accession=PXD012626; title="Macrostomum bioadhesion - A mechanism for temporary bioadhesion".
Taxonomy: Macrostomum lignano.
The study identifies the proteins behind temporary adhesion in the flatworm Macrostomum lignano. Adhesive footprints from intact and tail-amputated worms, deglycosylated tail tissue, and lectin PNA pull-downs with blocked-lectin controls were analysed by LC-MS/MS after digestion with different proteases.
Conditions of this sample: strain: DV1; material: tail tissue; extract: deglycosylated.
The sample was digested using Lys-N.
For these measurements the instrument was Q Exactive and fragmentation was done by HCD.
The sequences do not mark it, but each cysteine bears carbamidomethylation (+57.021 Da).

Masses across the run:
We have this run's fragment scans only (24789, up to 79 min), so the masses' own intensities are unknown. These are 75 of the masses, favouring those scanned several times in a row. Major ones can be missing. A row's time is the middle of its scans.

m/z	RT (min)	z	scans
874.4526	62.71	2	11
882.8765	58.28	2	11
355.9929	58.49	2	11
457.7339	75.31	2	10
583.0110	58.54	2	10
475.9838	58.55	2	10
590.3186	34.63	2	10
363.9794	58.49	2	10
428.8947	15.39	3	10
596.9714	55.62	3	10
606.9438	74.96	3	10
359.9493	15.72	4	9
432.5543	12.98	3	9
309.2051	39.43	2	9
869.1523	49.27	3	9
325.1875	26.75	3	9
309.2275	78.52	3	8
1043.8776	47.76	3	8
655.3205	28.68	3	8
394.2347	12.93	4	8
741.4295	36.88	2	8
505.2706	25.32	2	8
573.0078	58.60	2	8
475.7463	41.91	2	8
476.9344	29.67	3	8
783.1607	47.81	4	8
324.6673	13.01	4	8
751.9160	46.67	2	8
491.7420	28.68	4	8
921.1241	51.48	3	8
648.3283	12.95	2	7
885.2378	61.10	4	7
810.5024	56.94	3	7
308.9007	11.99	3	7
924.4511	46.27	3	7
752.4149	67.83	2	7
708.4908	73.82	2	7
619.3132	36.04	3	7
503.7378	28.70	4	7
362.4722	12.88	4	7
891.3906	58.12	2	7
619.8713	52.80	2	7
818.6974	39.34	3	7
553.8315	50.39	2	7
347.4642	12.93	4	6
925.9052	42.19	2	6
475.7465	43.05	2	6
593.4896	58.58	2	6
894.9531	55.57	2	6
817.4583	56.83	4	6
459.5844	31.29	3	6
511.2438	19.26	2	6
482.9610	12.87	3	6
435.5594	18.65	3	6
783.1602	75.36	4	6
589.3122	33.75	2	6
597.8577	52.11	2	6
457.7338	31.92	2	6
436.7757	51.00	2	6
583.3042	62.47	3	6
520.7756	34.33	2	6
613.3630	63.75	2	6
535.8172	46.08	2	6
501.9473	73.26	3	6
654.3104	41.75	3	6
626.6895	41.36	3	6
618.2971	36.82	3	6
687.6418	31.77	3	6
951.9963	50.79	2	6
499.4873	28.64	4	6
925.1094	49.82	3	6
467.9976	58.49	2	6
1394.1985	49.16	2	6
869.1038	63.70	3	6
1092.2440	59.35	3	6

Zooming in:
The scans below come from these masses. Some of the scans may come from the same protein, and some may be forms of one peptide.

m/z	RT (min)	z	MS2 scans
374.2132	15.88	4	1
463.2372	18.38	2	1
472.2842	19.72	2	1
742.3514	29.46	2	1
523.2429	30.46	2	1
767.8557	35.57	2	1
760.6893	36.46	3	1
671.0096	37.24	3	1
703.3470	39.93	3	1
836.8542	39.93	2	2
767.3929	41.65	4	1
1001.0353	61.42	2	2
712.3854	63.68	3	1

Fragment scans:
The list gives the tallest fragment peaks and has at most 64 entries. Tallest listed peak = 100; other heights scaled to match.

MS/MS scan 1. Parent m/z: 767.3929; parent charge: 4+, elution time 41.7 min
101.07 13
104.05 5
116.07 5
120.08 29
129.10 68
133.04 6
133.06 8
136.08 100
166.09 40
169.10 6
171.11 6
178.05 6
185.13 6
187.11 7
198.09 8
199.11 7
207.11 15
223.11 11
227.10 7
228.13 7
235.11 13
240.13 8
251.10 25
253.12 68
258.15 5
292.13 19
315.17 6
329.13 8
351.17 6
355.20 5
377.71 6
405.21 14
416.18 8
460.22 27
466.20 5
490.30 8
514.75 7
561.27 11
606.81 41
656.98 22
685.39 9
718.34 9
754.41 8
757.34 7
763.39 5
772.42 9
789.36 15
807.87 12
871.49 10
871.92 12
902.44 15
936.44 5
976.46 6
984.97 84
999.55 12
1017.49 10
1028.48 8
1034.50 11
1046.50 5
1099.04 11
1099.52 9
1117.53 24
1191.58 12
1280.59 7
Fragment annotation:
| m/z | ion |
|---|---|
| 166.09 | y1 |
| 606.81 | y9 2+ |
| 807.87 | y13 2+ |
| 871.92 | y14 2+ |
| 936.44 | y15 2+ |
| 984.97 | y16 2+ |
| 656.98 | y16 3+ |
| 1034.50 | y17 2+ |
| 1191.58 | y20 2+ |
| 258.15 | b5 2+ |
| 685.39 | b7 |
| 772.42 | b8 |
| 871.49 | b9 |
| 999.55 | b10 |
| 976.46 | y16-NH3 2+ |
| 754.41 | b8-H2O |
| 377.71 | b8-H2O 2+ |
| 315.17 | internal SVQ |
| 355.20 | internal PEK |
| 101.07 | imm. Q |
| 120.08 | imm. F |
Peptide matches:
1. KTGVEAVSVQVPEKGTEDERESLREFF | high
From: EF-hand domain-containing protein (BOX15_Mlig031539g2, A0A267GKA7)

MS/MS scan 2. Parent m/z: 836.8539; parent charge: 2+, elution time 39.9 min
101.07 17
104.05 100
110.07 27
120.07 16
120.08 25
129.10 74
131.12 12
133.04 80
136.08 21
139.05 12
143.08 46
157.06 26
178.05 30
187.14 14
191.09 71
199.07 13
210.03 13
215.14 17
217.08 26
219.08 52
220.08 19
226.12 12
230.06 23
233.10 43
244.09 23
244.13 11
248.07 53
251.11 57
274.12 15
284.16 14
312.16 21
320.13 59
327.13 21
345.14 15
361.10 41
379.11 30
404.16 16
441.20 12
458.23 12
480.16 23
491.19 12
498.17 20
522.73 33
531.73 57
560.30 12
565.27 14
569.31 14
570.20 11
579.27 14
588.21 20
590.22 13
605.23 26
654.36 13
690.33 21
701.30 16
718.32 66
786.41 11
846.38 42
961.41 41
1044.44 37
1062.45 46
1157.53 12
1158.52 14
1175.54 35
Fragment annotation:
| m/z | ion |
|---|---|
| 120.07 | y1 |
| 251.11 | y2 |
| 498.17 | y4 |
| 244.13 | b2 |
| 404.16 | b3 |
| 491.19 | b4 |
| 605.23 | b5 |
| 718.32 | b6 |
| 846.38 | b7 |
| 961.41 | b8 |
| 1062.45 | b9 |
| 531.73 | b9 2+ |
| 1175.54 | b10 |
| 233.10 | y2-H2O |
| 320.13 | y3-H2O |
| 480.16 | y4-H2O |
| 226.12 | b2-H2O |
| 588.21 | b5-NH3 |
| 701.30 | b6-NH3 |
| 1044.44 | b9-H2O |
| 522.73 | b9-H2O 2+ |
| 1157.53 | b10-H2O |
| 1158.52 | b10-NH3 |
| 579.27 | b10-H2O 2+ |
| 690.33 | a6 |
| 187.14 | internal TL-CO |
| 191.09 | internal SM-CO |
| 199.07 | internal DT-H2O |
| 215.14 | internal TL |
| 217.08 | internal DT |
| 219.08 | internal SM |
| 220.08 | internal CS-CO |
| 230.06 | internal CS-H2O |
| 244.09 | internal QD |
| 248.07 | internal CS |
| 274.12 | internal LC |
| 327.13 | internal QDT-H2O |
| 345.14 | internal QDT |
| 361.10 | internal CSM-H2O |
| 379.11 | internal CSM |
| 458.23 | internal IQDT |
| 101.07 | imm. Q |
| 104.05 | imm. M |
| 133.04 | imm. C(cam) |
Peptide matches:
1. KDCSNIQDTLCSMT | very high
From: Glutaredoxin-2, mitochondrial (A0A1I8HKS4)

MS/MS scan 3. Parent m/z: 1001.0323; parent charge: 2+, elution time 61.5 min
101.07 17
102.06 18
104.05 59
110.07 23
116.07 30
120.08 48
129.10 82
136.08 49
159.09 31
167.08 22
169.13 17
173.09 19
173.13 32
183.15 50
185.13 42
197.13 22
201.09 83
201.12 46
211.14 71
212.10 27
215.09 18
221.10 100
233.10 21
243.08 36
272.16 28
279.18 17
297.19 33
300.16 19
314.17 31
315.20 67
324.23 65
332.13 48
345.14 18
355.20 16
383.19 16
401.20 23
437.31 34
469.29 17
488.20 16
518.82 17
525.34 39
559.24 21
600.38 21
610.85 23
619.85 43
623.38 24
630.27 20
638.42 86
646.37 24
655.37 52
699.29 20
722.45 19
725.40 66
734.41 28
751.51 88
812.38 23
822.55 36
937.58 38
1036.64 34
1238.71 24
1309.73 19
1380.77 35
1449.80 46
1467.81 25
Fragment annotation:
| m/z | ion |
|---|---|
| 221.10 | y2 |
| 315.20 | b3 |
| 525.34 | b5 |
| 638.42 | b6 |
| 751.51 | b7 |
| 822.55 | b8 |
| 937.58 | b9 |
| 1036.64 | b10 |
| 518.82 | b10 2+ |
| 1238.71 | b12 |
| 619.85 | b12 2+ |
| 1309.73 | b13 |
| 655.37 | b13 2+ |
| 1380.77 | b14 |
| 1467.81 | b15 |
| 734.41 | b15 2+ |
| 332.13 | y3-H2O |
| 297.19 | b3-H2O |
| 610.85 | b12-H2O 2+ |
| 646.37 | b13-H2O 2+ |
| 1449.80 | b15-H2O |
| 725.40 | b15-H2O 2+ |
| 169.13 | internal VP-CO |
| 173.09 | internal AE-CO |
| 173.13 | internal SL-CO |
| 183.15 | internal PI-CO |
| 185.13 | internal IA |
| 197.13 | internal VP |
| 201.09 | internal AE |
| 201.12 | internal SL |
| 211.14 | internal PI |
| 272.16 | internal ASL |
| 300.16 | internal IAD |
| 314.17 | internal LAE |
| 324.23 | internal PII |
| 345.14 | internal SDAA |
| 401.20 | internal SLAE |
| 437.31 | internal PIII |
| 623.38 | internal PIIIAD |
| 102.06 | imm. E |
| 104.05 | imm. M |
Peptide matches:
1. KSVPIIIADVSDAASLAEMA | very high
From: Saccharopine dehydrogenase NADP binding domain-containing protein (BOX15_Mlig028227g1, A0A267GUP3)

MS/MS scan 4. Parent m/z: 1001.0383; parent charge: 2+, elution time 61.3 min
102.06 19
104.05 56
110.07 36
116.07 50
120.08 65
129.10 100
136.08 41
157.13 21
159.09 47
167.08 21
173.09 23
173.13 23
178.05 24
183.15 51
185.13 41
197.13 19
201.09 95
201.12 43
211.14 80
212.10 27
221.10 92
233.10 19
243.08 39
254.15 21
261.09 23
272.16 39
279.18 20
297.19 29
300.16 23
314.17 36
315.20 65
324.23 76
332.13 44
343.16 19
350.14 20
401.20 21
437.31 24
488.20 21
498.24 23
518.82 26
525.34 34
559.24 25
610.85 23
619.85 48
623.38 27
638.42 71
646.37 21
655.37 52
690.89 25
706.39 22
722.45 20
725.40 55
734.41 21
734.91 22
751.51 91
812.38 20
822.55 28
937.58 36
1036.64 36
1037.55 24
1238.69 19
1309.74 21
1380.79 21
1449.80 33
Same precursor as scan 3 and at about the same time. The peaks in common include scan 3's b10 2+, b12, b12 2+, b13, b13 2+, b14, b15 2+ and y2.
Fragment annotation:
| m/z | ion |
|---|---|
| 221.10 | y2 |
| 350.14 | y3 |
| 315.20 | b3 |
| 525.34 | b5 |
| 638.42 | b6 |
| 751.51 | b7 |
| 822.55 | b8 |
| 937.58 | b9 |
| 1036.64 | b10 |
| 518.82 | b10 2+ |
| 1238.69 | b12 |
| 619.85 | b12 2+ |
| 1309.74 | b13 |
| 655.37 | b13 2+ |
| 1380.79 | b14 |
| 690.89 | b14 2+ |
| 734.41 | b15 2+ |
| 332.13 | y3-H2O |
| 297.19 | b3-H2O |
| 610.85 | b12-H2O 2+ |
| 646.37 | b13-H2O 2+ |
| 1449.80 | b15-H2O |
| 725.40 | b15-H2O 2+ |
| 157.13 | internal IA-CO |
| 173.09 | internal AE-CO |
| 173.13 | internal SL-CO |
| 183.15 | internal PI-CO |
| 185.13 | internal IA |
| 197.13 | internal VP |
| 201.09 | internal AE |
| 201.12 | internal SL |
| 211.14 | internal PI |
| 233.10 | internal EM-CO |
| 243.08 | internal EM-H2O |
| 254.15 | internal ASL-H2O |
| 261.09 | internal EM |
| 272.16 | internal ASL |
| 300.16 | internal IAD |
| 314.17 | internal LAE |
| 324.23 | internal PII |
| 401.20 | internal SLAE |
| 437.31 | internal PIII |
| 623.38 | internal PIIIAD |
| 102.06 | imm. E |
| 104.05 | imm. M |
| 734.91 | b15 2+ isotope |
Peptide matches:
1. KSVPIIIADVSDAASLAEMA | very high
From: Saccharopine dehydrogenase NADP binding domain-containing protein (BOX15_Mlig028227g1, A0A267GUP3)

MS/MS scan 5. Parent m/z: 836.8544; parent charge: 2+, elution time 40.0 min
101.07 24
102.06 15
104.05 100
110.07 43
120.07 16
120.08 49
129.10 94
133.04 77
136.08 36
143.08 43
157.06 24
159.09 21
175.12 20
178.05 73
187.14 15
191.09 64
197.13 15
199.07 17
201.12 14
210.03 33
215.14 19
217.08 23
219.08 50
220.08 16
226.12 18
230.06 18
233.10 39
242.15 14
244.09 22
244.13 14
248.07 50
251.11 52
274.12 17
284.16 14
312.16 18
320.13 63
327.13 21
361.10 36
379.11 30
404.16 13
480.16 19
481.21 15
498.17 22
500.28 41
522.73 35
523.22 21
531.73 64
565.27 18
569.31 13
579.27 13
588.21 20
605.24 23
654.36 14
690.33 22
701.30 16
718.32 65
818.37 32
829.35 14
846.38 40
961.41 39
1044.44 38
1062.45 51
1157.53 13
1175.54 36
Same precursor as scan 2 and at about the same time. Recurring here: that scan's b7, b8, b9, b9 2+, b10, y1, y2 and y4.
Fragment annotation:
| m/z | ion |
|---|---|
| 120.07 | y1 |
| 251.11 | y2 |
| 498.17 | y4 |
| 244.13 | b2 |
| 404.16 | b3 |
| 605.24 | b5 |
| 718.32 | b6 |
| 846.38 | b7 |
| 961.41 | b8 |
| 481.21 | b8 2+ |
| 1062.45 | b9 |
| 531.73 | b9 2+ |
| 1175.54 | b10 |
| 102.06 | y1-H2O |
| 233.10 | y2-H2O |
| 320.13 | y3-H2O |
| 480.16 | y4-H2O |
| 226.12 | b2-H2O |
| 588.21 | b5-NH3 |
| 701.30 | b6-NH3 |
| 829.35 | b7-NH3 |
| 1044.44 | b9-H2O |
| 522.73 | b9-H2O 2+ |
| 523.22 | b9-NH3 2+ |
| 1157.53 | b10-H2O |
| 579.27 | b10-H2O 2+ |
| 690.33 | a6 |
| 187.14 | internal TL-CO |
| 191.09 | internal SM-CO |
| 197.13 | internal TL-H2O |
| 199.07 | internal DT-H2O |
| 215.14 | internal TL |
| 217.08 | internal DT |
| 219.08 | internal SM |
| 220.08 | internal CS-CO |
| 230.06 | internal CS-H2O |
| 242.15 | internal IQ |
| 244.09 | internal QD |
| 248.07 | internal CS |
| 274.12 | internal LC |
| 361.10 | internal CSM-H2O |
| 379.11 | internal CSM |
| 101.07 | imm. Q |
| 104.05 | imm. M |
| 133.04 | imm. C(cam) |
Peptide matches:
1. KDCSNIQDTLCSMT | very high
From: Glutaredoxin-2, mitochondrial (A0A1I8HKS4)

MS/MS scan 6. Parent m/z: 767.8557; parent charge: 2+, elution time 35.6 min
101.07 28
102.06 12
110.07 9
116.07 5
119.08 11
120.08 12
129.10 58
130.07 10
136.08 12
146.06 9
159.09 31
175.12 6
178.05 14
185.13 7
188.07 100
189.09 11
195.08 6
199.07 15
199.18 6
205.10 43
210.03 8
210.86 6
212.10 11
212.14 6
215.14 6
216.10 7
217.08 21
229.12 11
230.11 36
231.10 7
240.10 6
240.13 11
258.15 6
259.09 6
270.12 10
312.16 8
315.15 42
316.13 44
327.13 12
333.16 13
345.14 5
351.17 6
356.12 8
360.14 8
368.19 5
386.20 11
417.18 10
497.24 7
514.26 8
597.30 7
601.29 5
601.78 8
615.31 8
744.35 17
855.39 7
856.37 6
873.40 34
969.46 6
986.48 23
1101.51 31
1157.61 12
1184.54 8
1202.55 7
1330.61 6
Fragment annotation:
| m/z | ion |
|---|---|
| 205.10 | y1 |
| 333.16 | y2 |
| 258.15 | b2 |
| 386.20 | b3 |
| 514.26 | b4 |
| 615.31 | b5 |
| 744.35 | b6 |
| 873.40 | b7 |
| 986.48 | b8 |
| 1101.51 | b9 |
| 1202.55 | b10 |
| 601.78 | b10 2+ |
| 1330.61 | b11 |
| 315.15 | y2-H2O |
| 316.13 | y2-NH3 |
| 417.18 | y3-NH3 |
| 240.13 | b2-H2O |
| 368.19 | b3-H2O |
| 497.24 | b4-NH3 |
| 597.30 | b5-H2O |
| 855.39 | b7-H2O |
| 856.37 | b7-NH3 |
| 969.46 | b8-NH3 |
| 1184.54 | b10-H2O |
| 327.13 | internal DTQ-H2O |
| 345.14 | internal DTQ |
| 360.14 | internal TEE |
| 101.07 | imm. Q |
| 102.06 | imm. E |
| 159.09 | imm. W |
Peptide matches:
1. KEQQTEELDTQW | very high
From: EF-hand domain-containing protein (BOX15_Mlig031539g2, A0A267GKA7)

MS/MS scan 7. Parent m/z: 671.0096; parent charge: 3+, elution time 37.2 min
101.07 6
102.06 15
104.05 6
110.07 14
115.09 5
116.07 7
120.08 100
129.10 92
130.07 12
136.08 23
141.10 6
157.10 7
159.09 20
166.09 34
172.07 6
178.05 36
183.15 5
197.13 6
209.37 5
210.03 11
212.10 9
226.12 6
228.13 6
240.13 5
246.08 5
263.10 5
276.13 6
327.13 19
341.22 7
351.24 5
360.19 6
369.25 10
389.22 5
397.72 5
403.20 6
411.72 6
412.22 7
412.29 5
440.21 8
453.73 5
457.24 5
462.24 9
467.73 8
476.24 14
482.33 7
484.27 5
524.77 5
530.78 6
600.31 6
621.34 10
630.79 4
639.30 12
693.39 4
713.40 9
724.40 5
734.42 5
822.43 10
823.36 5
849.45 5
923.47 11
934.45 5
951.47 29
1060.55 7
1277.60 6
Fragment annotation:
| m/z | ion |
|---|---|
| 166.09 | y1 |
| 621.34 | y6 |
| 734.42 | y7 |
| 849.45 | y8 |
| 1060.55 | y10 |
| 530.78 | y10 2+ |
| 693.39 | b5 |
| 822.43 | b6 |
| 411.72 | b6 2+ |
| 951.47 | b7 |
| 476.24 | b7 2+ |
| 524.77 | b8 2+ |
| 1277.60 | b10 |
| 639.30 | b10 2+ |
| 923.47 | b16 2+ |
| 263.10 | y2-NH3 |
| 403.20 | b6-NH3 2+ |
| 934.45 | b7-NH3 |
| 467.73 | b7-NH3 2+ |
| 630.79 | b10-NH3 2+ |
| 327.13 | internal PND |
| 440.21 | internal PNDI |
| 102.06 | imm. E |
| 120.08 | imm. F |
Peptide matches:
1. KFRFNEEPNDIKGVGNF | very high
From: Golgi-associated plant pathogenesis-related protein 1 (BOX15_Mlig033836g1, A0A267EIY9)

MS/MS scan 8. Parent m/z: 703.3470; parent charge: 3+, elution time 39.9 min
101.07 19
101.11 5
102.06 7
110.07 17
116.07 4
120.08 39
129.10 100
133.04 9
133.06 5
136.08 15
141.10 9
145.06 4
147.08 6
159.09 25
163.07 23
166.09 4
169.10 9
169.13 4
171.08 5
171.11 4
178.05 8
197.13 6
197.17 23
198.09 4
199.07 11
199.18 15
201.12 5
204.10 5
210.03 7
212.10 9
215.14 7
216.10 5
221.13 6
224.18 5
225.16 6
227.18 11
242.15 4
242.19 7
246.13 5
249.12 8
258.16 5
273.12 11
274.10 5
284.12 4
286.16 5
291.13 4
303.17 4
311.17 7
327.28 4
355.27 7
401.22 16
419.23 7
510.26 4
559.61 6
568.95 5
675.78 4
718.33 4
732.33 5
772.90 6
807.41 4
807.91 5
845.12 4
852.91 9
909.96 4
Fragment annotation:
| m/z | ion |
|---|---|
| 163.07 | y2 |
| 291.13 | y3 |
| 242.19 | b2 |
| 355.27 | b3 |
| 772.90 | b13 2+ |
| 852.91 | b14 2+ |
| 145.06 | y2-H2O |
| 273.12 | y3-H2O |
| 274.10 | y3-NH3 |
| 224.18 | b2-H2O |
| 225.16 | b2-NH3 |
| 169.13 | b3-H2O 2+ |
| 101.11 | a1 |
| 327.28 | a3 |
| 101.07 | imm. Q |
| 102.06 | imm. E |
| 110.07 | imm. H |
| 133.04 | imm. C(cam) |
Peptide matches:
1. KIIIGDCLDHLHECIQSG | high
From: PABS domain-containing protein (A0A1I8IFZ4)

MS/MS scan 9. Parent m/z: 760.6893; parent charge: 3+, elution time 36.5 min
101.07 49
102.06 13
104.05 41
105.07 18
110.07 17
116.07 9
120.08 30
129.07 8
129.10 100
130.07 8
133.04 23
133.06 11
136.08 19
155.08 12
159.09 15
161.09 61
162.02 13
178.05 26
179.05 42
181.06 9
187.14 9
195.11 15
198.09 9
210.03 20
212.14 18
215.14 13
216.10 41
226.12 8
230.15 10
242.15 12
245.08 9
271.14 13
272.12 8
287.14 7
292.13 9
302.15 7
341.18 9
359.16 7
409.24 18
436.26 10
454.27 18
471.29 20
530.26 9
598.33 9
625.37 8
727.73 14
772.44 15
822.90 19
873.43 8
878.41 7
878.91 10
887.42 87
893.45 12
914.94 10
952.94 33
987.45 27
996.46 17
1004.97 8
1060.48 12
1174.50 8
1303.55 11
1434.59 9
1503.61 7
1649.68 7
Fragment annotation:
| m/z | ion |
|---|---|
| 161.09 | y2 |
| 230.15 | b2 |
| 471.29 | b4 |
| 625.37 | b6 |
| 772.44 | b7 |
| 822.90 | b14 2+ |
| 887.42 | b15 2+ |
| 952.94 | b16 2+ |
| 996.46 | b17 2+ |
| 1060.48 | b18 2+ |
| 271.14 | y3-H2O |
| 272.12 | y3-NH3 |
| 359.16 | y4-NH3 |
| 212.14 | b2-H2O |
| 454.27 | b4-NH3 |
| 878.41 | b15-H2O 2+ |
| 878.91 | b15-NH3 2+ |
| 987.45 | b17-H2O 2+ |
| 287.14 | internal SQA |
| 302.15 | internal PGF |
| 530.26 | internal PGFLD |
| 101.07 | imm. Q |
| 102.06 | imm. E |
| 104.05 | imm. M |
| 120.08 | imm. F |
Peptide matches:
1. KTLQPGFLDEERDDEMSQAA | high
From: EF-hand domain-containing protein (BOX15_Mlig031539g2, A0A267GKA7)

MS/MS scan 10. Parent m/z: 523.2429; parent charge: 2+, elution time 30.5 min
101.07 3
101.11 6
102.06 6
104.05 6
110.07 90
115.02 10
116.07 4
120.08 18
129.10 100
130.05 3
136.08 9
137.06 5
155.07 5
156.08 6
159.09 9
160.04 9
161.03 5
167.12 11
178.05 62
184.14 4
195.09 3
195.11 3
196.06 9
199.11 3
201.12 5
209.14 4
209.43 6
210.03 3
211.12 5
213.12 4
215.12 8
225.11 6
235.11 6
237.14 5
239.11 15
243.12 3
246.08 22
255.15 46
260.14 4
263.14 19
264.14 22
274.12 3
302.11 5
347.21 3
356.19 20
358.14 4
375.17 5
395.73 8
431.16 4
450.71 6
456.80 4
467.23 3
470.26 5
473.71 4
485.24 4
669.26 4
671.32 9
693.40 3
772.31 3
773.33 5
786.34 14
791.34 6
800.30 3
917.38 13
Fragment annotation:
| m/z | ion |
|---|---|
| 255.15 | y2 |
| 356.19 | y3 |
| 485.24 | y4 |
| 671.32 | y5 |
| 786.34 | y6 |
| 917.38 | y7 |
| 260.14 | b2 |
| 375.17 | b3 |
| 791.34 | b6 |
| 237.14 | y2-H2O |
| 467.23 | y4-H2O |
| 243.12 | b2-NH3 |
| 358.14 | b3-NH3 |
| 773.33 | b6-H2O |
| 101.11 | a1 |
| 431.16 | internal DWE |
| 102.06 | imm. E |
| 104.05 | imm. M |
| 110.07 | imm. H |
| 159.09 | imm. W |
Peptide matches:
1. KMDWETHV | very high
From: EF-hand domain-containing protein (BOX15_Mlig031539g2, A0A267GKA7)

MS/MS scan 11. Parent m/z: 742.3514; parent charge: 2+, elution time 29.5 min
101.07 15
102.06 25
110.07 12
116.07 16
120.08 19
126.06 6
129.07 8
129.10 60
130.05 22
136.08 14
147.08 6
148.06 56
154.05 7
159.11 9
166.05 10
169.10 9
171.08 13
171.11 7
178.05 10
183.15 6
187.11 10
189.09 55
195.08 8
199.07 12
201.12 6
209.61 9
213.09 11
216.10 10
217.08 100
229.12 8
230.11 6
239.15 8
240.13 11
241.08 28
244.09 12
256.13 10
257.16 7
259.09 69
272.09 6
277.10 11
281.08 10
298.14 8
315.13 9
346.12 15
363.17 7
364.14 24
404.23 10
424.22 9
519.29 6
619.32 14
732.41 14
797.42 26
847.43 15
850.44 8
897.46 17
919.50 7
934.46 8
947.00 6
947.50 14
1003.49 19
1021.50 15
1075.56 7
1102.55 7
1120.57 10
Fragment annotation:
| m/z | ion |
|---|---|
| 148.06 | y1 |
| 277.10 | y2 |
| 364.14 | y3 |
| 257.16 | b2 |
| 404.23 | b3 |
| 619.32 | b5 |
| 732.41 | b6 |
| 847.43 | b7 |
| 424.22 | b7 2+ |
| 934.46 | b8 |
| 1021.50 | b9 |
| 1120.57 | b10 |
| 130.05 | y1-H2O |
| 259.09 | y2-H2O |
| 346.12 | y3-H2O |
| 239.15 | b2-H2O |
| 240.13 | b2-NH3 |
| 1003.49 | b9-H2O |
| 1102.55 | b10-H2O |
| 363.17 | internal QFS |
| 101.07 | imm. Q |
| 102.06 | imm. E |
| 120.08 | imm. F |
Peptide matches:
1. KQFSQLDSSVSEE | very high
From: EF-hand domain-containing protein (BOX15_Mlig031539g2, A0A267GKA7)

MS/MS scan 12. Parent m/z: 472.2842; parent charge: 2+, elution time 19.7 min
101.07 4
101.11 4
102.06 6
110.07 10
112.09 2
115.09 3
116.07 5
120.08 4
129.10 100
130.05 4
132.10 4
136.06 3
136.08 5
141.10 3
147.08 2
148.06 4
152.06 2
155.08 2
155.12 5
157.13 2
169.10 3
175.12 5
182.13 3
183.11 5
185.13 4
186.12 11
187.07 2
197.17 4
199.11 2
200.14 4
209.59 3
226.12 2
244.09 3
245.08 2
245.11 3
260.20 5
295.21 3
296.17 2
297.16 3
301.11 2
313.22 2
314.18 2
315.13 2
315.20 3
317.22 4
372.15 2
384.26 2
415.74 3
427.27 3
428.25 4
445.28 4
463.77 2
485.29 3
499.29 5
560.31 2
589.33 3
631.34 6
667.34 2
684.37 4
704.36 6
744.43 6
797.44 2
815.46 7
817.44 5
Fragment annotation:
| m/z | ion |
|---|---|
| 132.10 | y1 |
| 260.20 | y2 |
| 317.22 | y3 |
| 445.28 | y4 |
| 560.31 | y5 |
| 631.34 | y6 |
| 744.43 | y7 |
| 815.46 | y8 |
| 200.14 | b2 |
| 313.22 | b3 |
| 384.26 | b4 |
| 499.29 | b5 |
| 684.37 | b7 |
| 427.27 | y4-H2O |
| 428.25 | y4-NH3 |
| 182.13 | b2-H2O |
| 183.11 | b2-NH3 |
| 295.21 | b3-H2O |
| 667.34 | b7-NH3 |
| 101.11 | a1 |
| 463.77 | prec-NH3 2+ |
| 301.11 | internal DQG |
| 314.18 | internal QGK |
| 315.13 | internal ADQ |
| 372.15 | internal ADQG |
| 101.07 | imm. Q |
Peptide matches:
1. KALADQGKL | very high
From: Glutaredoxin-2, mitochondrial (A0A1I8HKS4)

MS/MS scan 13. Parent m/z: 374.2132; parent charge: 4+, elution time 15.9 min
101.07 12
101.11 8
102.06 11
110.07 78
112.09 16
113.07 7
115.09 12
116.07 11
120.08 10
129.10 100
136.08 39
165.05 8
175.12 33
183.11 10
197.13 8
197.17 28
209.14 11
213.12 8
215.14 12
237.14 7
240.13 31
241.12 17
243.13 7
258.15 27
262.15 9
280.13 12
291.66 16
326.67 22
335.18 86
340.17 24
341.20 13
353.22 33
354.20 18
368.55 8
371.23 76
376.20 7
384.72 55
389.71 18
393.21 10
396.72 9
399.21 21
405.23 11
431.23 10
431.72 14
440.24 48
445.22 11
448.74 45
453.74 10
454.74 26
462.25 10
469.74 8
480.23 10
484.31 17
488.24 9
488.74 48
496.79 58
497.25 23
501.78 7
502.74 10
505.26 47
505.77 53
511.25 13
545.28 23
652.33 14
Fragment annotation:
| m/z | ion |
|---|---|
| 262.15 | y2 |
| 399.21 | y3 |
| 335.18 | y5 2+ |
| 384.72 | y6 2+ |
| 448.74 | y7 2+ |
| 505.77 | y8 2+ |
| 258.15 | b2 |
| 371.23 | b3 |
| 484.31 | b4 |
| 652.33 | y5-NH3 |
| 326.67 | y5-NH3 2+ |
| 376.20 | y6-NH3 2+ |
| 497.25 | y8-NH3 2+ |
| 240.13 | b2-H2O |
| 241.12 | b2-NH3 |
| 353.22 | b3-H2O |
| 354.20 | b3-NH3 |
| 101.11 | a1 |
| 215.14 | internal EL-CO |
| 243.13 | internal EL |
| 101.07 | imm. Q |
| 102.06 | imm. E |
| 110.07 | imm. H |
| 112.09 | imm. R-NH3 |
Peptide matches:
1. KELLNQVNRHRS | very high
From: Golgi-associated plant pathogenesis-related protein 1 (BOX15_Mlig033836g1, A0A267EIY9)

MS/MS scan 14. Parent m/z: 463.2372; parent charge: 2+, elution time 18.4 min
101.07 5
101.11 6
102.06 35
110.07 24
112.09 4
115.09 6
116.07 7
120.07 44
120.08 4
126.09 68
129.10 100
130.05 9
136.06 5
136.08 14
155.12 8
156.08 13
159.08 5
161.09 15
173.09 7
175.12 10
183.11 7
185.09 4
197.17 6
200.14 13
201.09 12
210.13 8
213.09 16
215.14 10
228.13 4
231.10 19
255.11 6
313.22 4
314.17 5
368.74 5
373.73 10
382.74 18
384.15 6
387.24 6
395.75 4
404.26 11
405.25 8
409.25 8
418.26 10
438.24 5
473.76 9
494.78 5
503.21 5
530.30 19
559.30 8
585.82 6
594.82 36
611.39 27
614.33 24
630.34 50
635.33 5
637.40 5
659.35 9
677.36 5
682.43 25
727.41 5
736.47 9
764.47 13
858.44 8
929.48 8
Fragment annotation:
| m/z | ion |
|---|---|
| 120.07 | y1 |
| 405.25 | b3 |
| 677.36 | b7 |
| 102.06 | y1-H2O |
| 231.10 | y2-H2O |
| 503.21 | y6-H2O |
| 387.24 | b3-H2O |
| 659.35 | b7-H2O |
| 101.11 | a1 |
| 136.08 | imm. Y |
Peptide matches:
1. KYIGGGTET | high
From: Glutaredoxin-2, mitochondrial (A0A1I8HKS4)

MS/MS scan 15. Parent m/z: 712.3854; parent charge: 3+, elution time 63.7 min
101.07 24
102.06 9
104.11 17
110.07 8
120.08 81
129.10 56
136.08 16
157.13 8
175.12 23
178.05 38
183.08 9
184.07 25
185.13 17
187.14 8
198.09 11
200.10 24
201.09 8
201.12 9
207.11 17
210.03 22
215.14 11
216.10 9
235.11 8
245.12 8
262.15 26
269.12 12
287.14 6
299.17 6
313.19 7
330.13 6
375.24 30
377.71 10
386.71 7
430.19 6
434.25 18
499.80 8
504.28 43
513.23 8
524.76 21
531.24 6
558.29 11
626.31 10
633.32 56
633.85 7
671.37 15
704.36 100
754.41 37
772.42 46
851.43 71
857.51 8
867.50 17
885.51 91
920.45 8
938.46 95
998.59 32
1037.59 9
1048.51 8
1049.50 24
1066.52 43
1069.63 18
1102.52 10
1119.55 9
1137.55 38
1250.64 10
Fragment annotation:
| m/z | ion |
|---|---|
| 175.12 | y1 |
| 262.15 | y2 |
| 375.24 | y3 |
| 504.28 | y4 |
| 633.32 | y5 |
| 704.36 | y6 |
| 851.43 | y7 |
| 938.46 | y8 |
| 1066.52 | y9 |
| 1137.55 | y10 |
| 1250.64 | y11 |
| 558.29 | b5 |
| 671.37 | b6 |
| 772.42 | b7 |
| 386.71 | b7 2+ |
| 885.51 | b8 |
| 998.59 | b9 |
| 499.80 | b9 2+ |
| 1069.63 | b10 |
| 245.12 | y2-NH3 |
| 920.45 | y8-H2O |
| 1048.51 | y9-H2O |
| 1049.50 | y9-NH3 |
| 524.76 | y9-H2O 2+ |
| 1119.55 | y10-H2O |
| 754.41 | b7-H2O |
| 377.71 | b7-H2O 2+ |
| 867.50 | b8-H2O |
| 434.25 | b8-H2O 2+ |
| 633.85 | b12-H2O 2+ |
| 857.51 | a8 |
| 157.13 | internal LA-CO |
| 183.08 | internal AE-H2O |
| 185.13 | internal LA |
| 187.14 | internal LT-CO |
| 198.09 | internal QS-H2O |
| 200.10 | internal AQ |
| 201.09 | internal AE |
| 201.12 | internal LS |
| 207.11 | internal SF-CO |
| 215.14 | internal LT |
| 216.10 | internal QS |
| 235.11 | internal SF |
| 269.12 | internal AQS-H2O |
| 287.14 | internal AQS |
| 313.19 | internal LAQ |
| 330.13 | internal AEE |
| 430.19 | internal LSND |
| 101.07 | imm. Q |
| 102.06 | imm. E |
| 120.08 | imm. F |
Peptide matches:
1. KLSNDLTILAQSFAEELSR | very high
From: Golgi-associated plant pathogenesis-related protein 1 (BOX15_Mlig033836g1, A0A267EIY9)

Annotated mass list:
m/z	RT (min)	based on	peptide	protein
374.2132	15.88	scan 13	KELLNQVNRHRS	Golgi-associated plant pathogenesis-related protein 1 (A0A267EIY9)
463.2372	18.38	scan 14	KYIGGGTET	Glutaredoxin-2, mitochondrial (A0A1I8HKS4)
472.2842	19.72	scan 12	KALADQGKL	Glutaredoxin-2, mitochondrial (A0A1I8HKS4)
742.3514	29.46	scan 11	KQFSQLDSSVSEE	EF-hand domain-containing protein (A0A267GKA7)
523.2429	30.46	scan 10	KMDWETHV	EF-hand domain-containing protein (A0A267GKA7)
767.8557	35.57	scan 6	KEQQTEELDTQW	EF-hand domain-containing protein (A0A267GKA7)
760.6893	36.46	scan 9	KTLQPGFLDEERDDEMSQAA	EF-hand domain-containing protein (A0A267GKA7)
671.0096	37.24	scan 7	KFRFNEEPNDIKGVGNF	Golgi-associated plant pathogenesis-related protein 1 (A0A267EIY9)
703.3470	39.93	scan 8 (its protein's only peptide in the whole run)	KIIIGDCLDHLHECIQSG	PABS domain-containing protein (A0A1I8IFZ4) (rests on one peptide)
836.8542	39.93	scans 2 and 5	KDCSNIQDTLCSMT	Glutaredoxin-2, mitochondrial (A0A1I8HKS4)
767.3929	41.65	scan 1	KTGVEAVSVQVPEKGTEDERESLREFF	EF-hand domain-containing protein (A0A267GKA7)
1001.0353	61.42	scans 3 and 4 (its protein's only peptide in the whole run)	KSVPIIIADVSDAASLAEMA	Saccharopine dehydrogenase NADP binding domain-containing protein (A0A267GUP3) (rests on one peptide)
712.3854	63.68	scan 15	KLSNDLTILAQSFAEELSR	Golgi-associated plant pathogenesis-related protein 1 (A0A267EIY9)

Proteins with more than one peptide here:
- Scans 1, 6, 9, 10 and 11: 5 peptides of EF-hand domain-containing protein (BOX15_Mlig031539g2, A0A267GKA7). These scans cover residues 97-109, 141-152, 161-188 and 196-222 of its 394 residues.
- Scans 2, 5, 12 and 14: 3 peptides of Glutaredoxin-2, mitochondrial (A0A1I8HKS4). These scans cover residues 64-77 and 90-107 of its 113 residues.
- Scans 7, 13 and 15: 3 peptides of Golgi-associated plant pathogenesis-related protein 1 (BOX15_Mlig033836g1, A0A267EIY9). These scans cover residues 269-280, 288-306 and 352-368 of its 420 residues.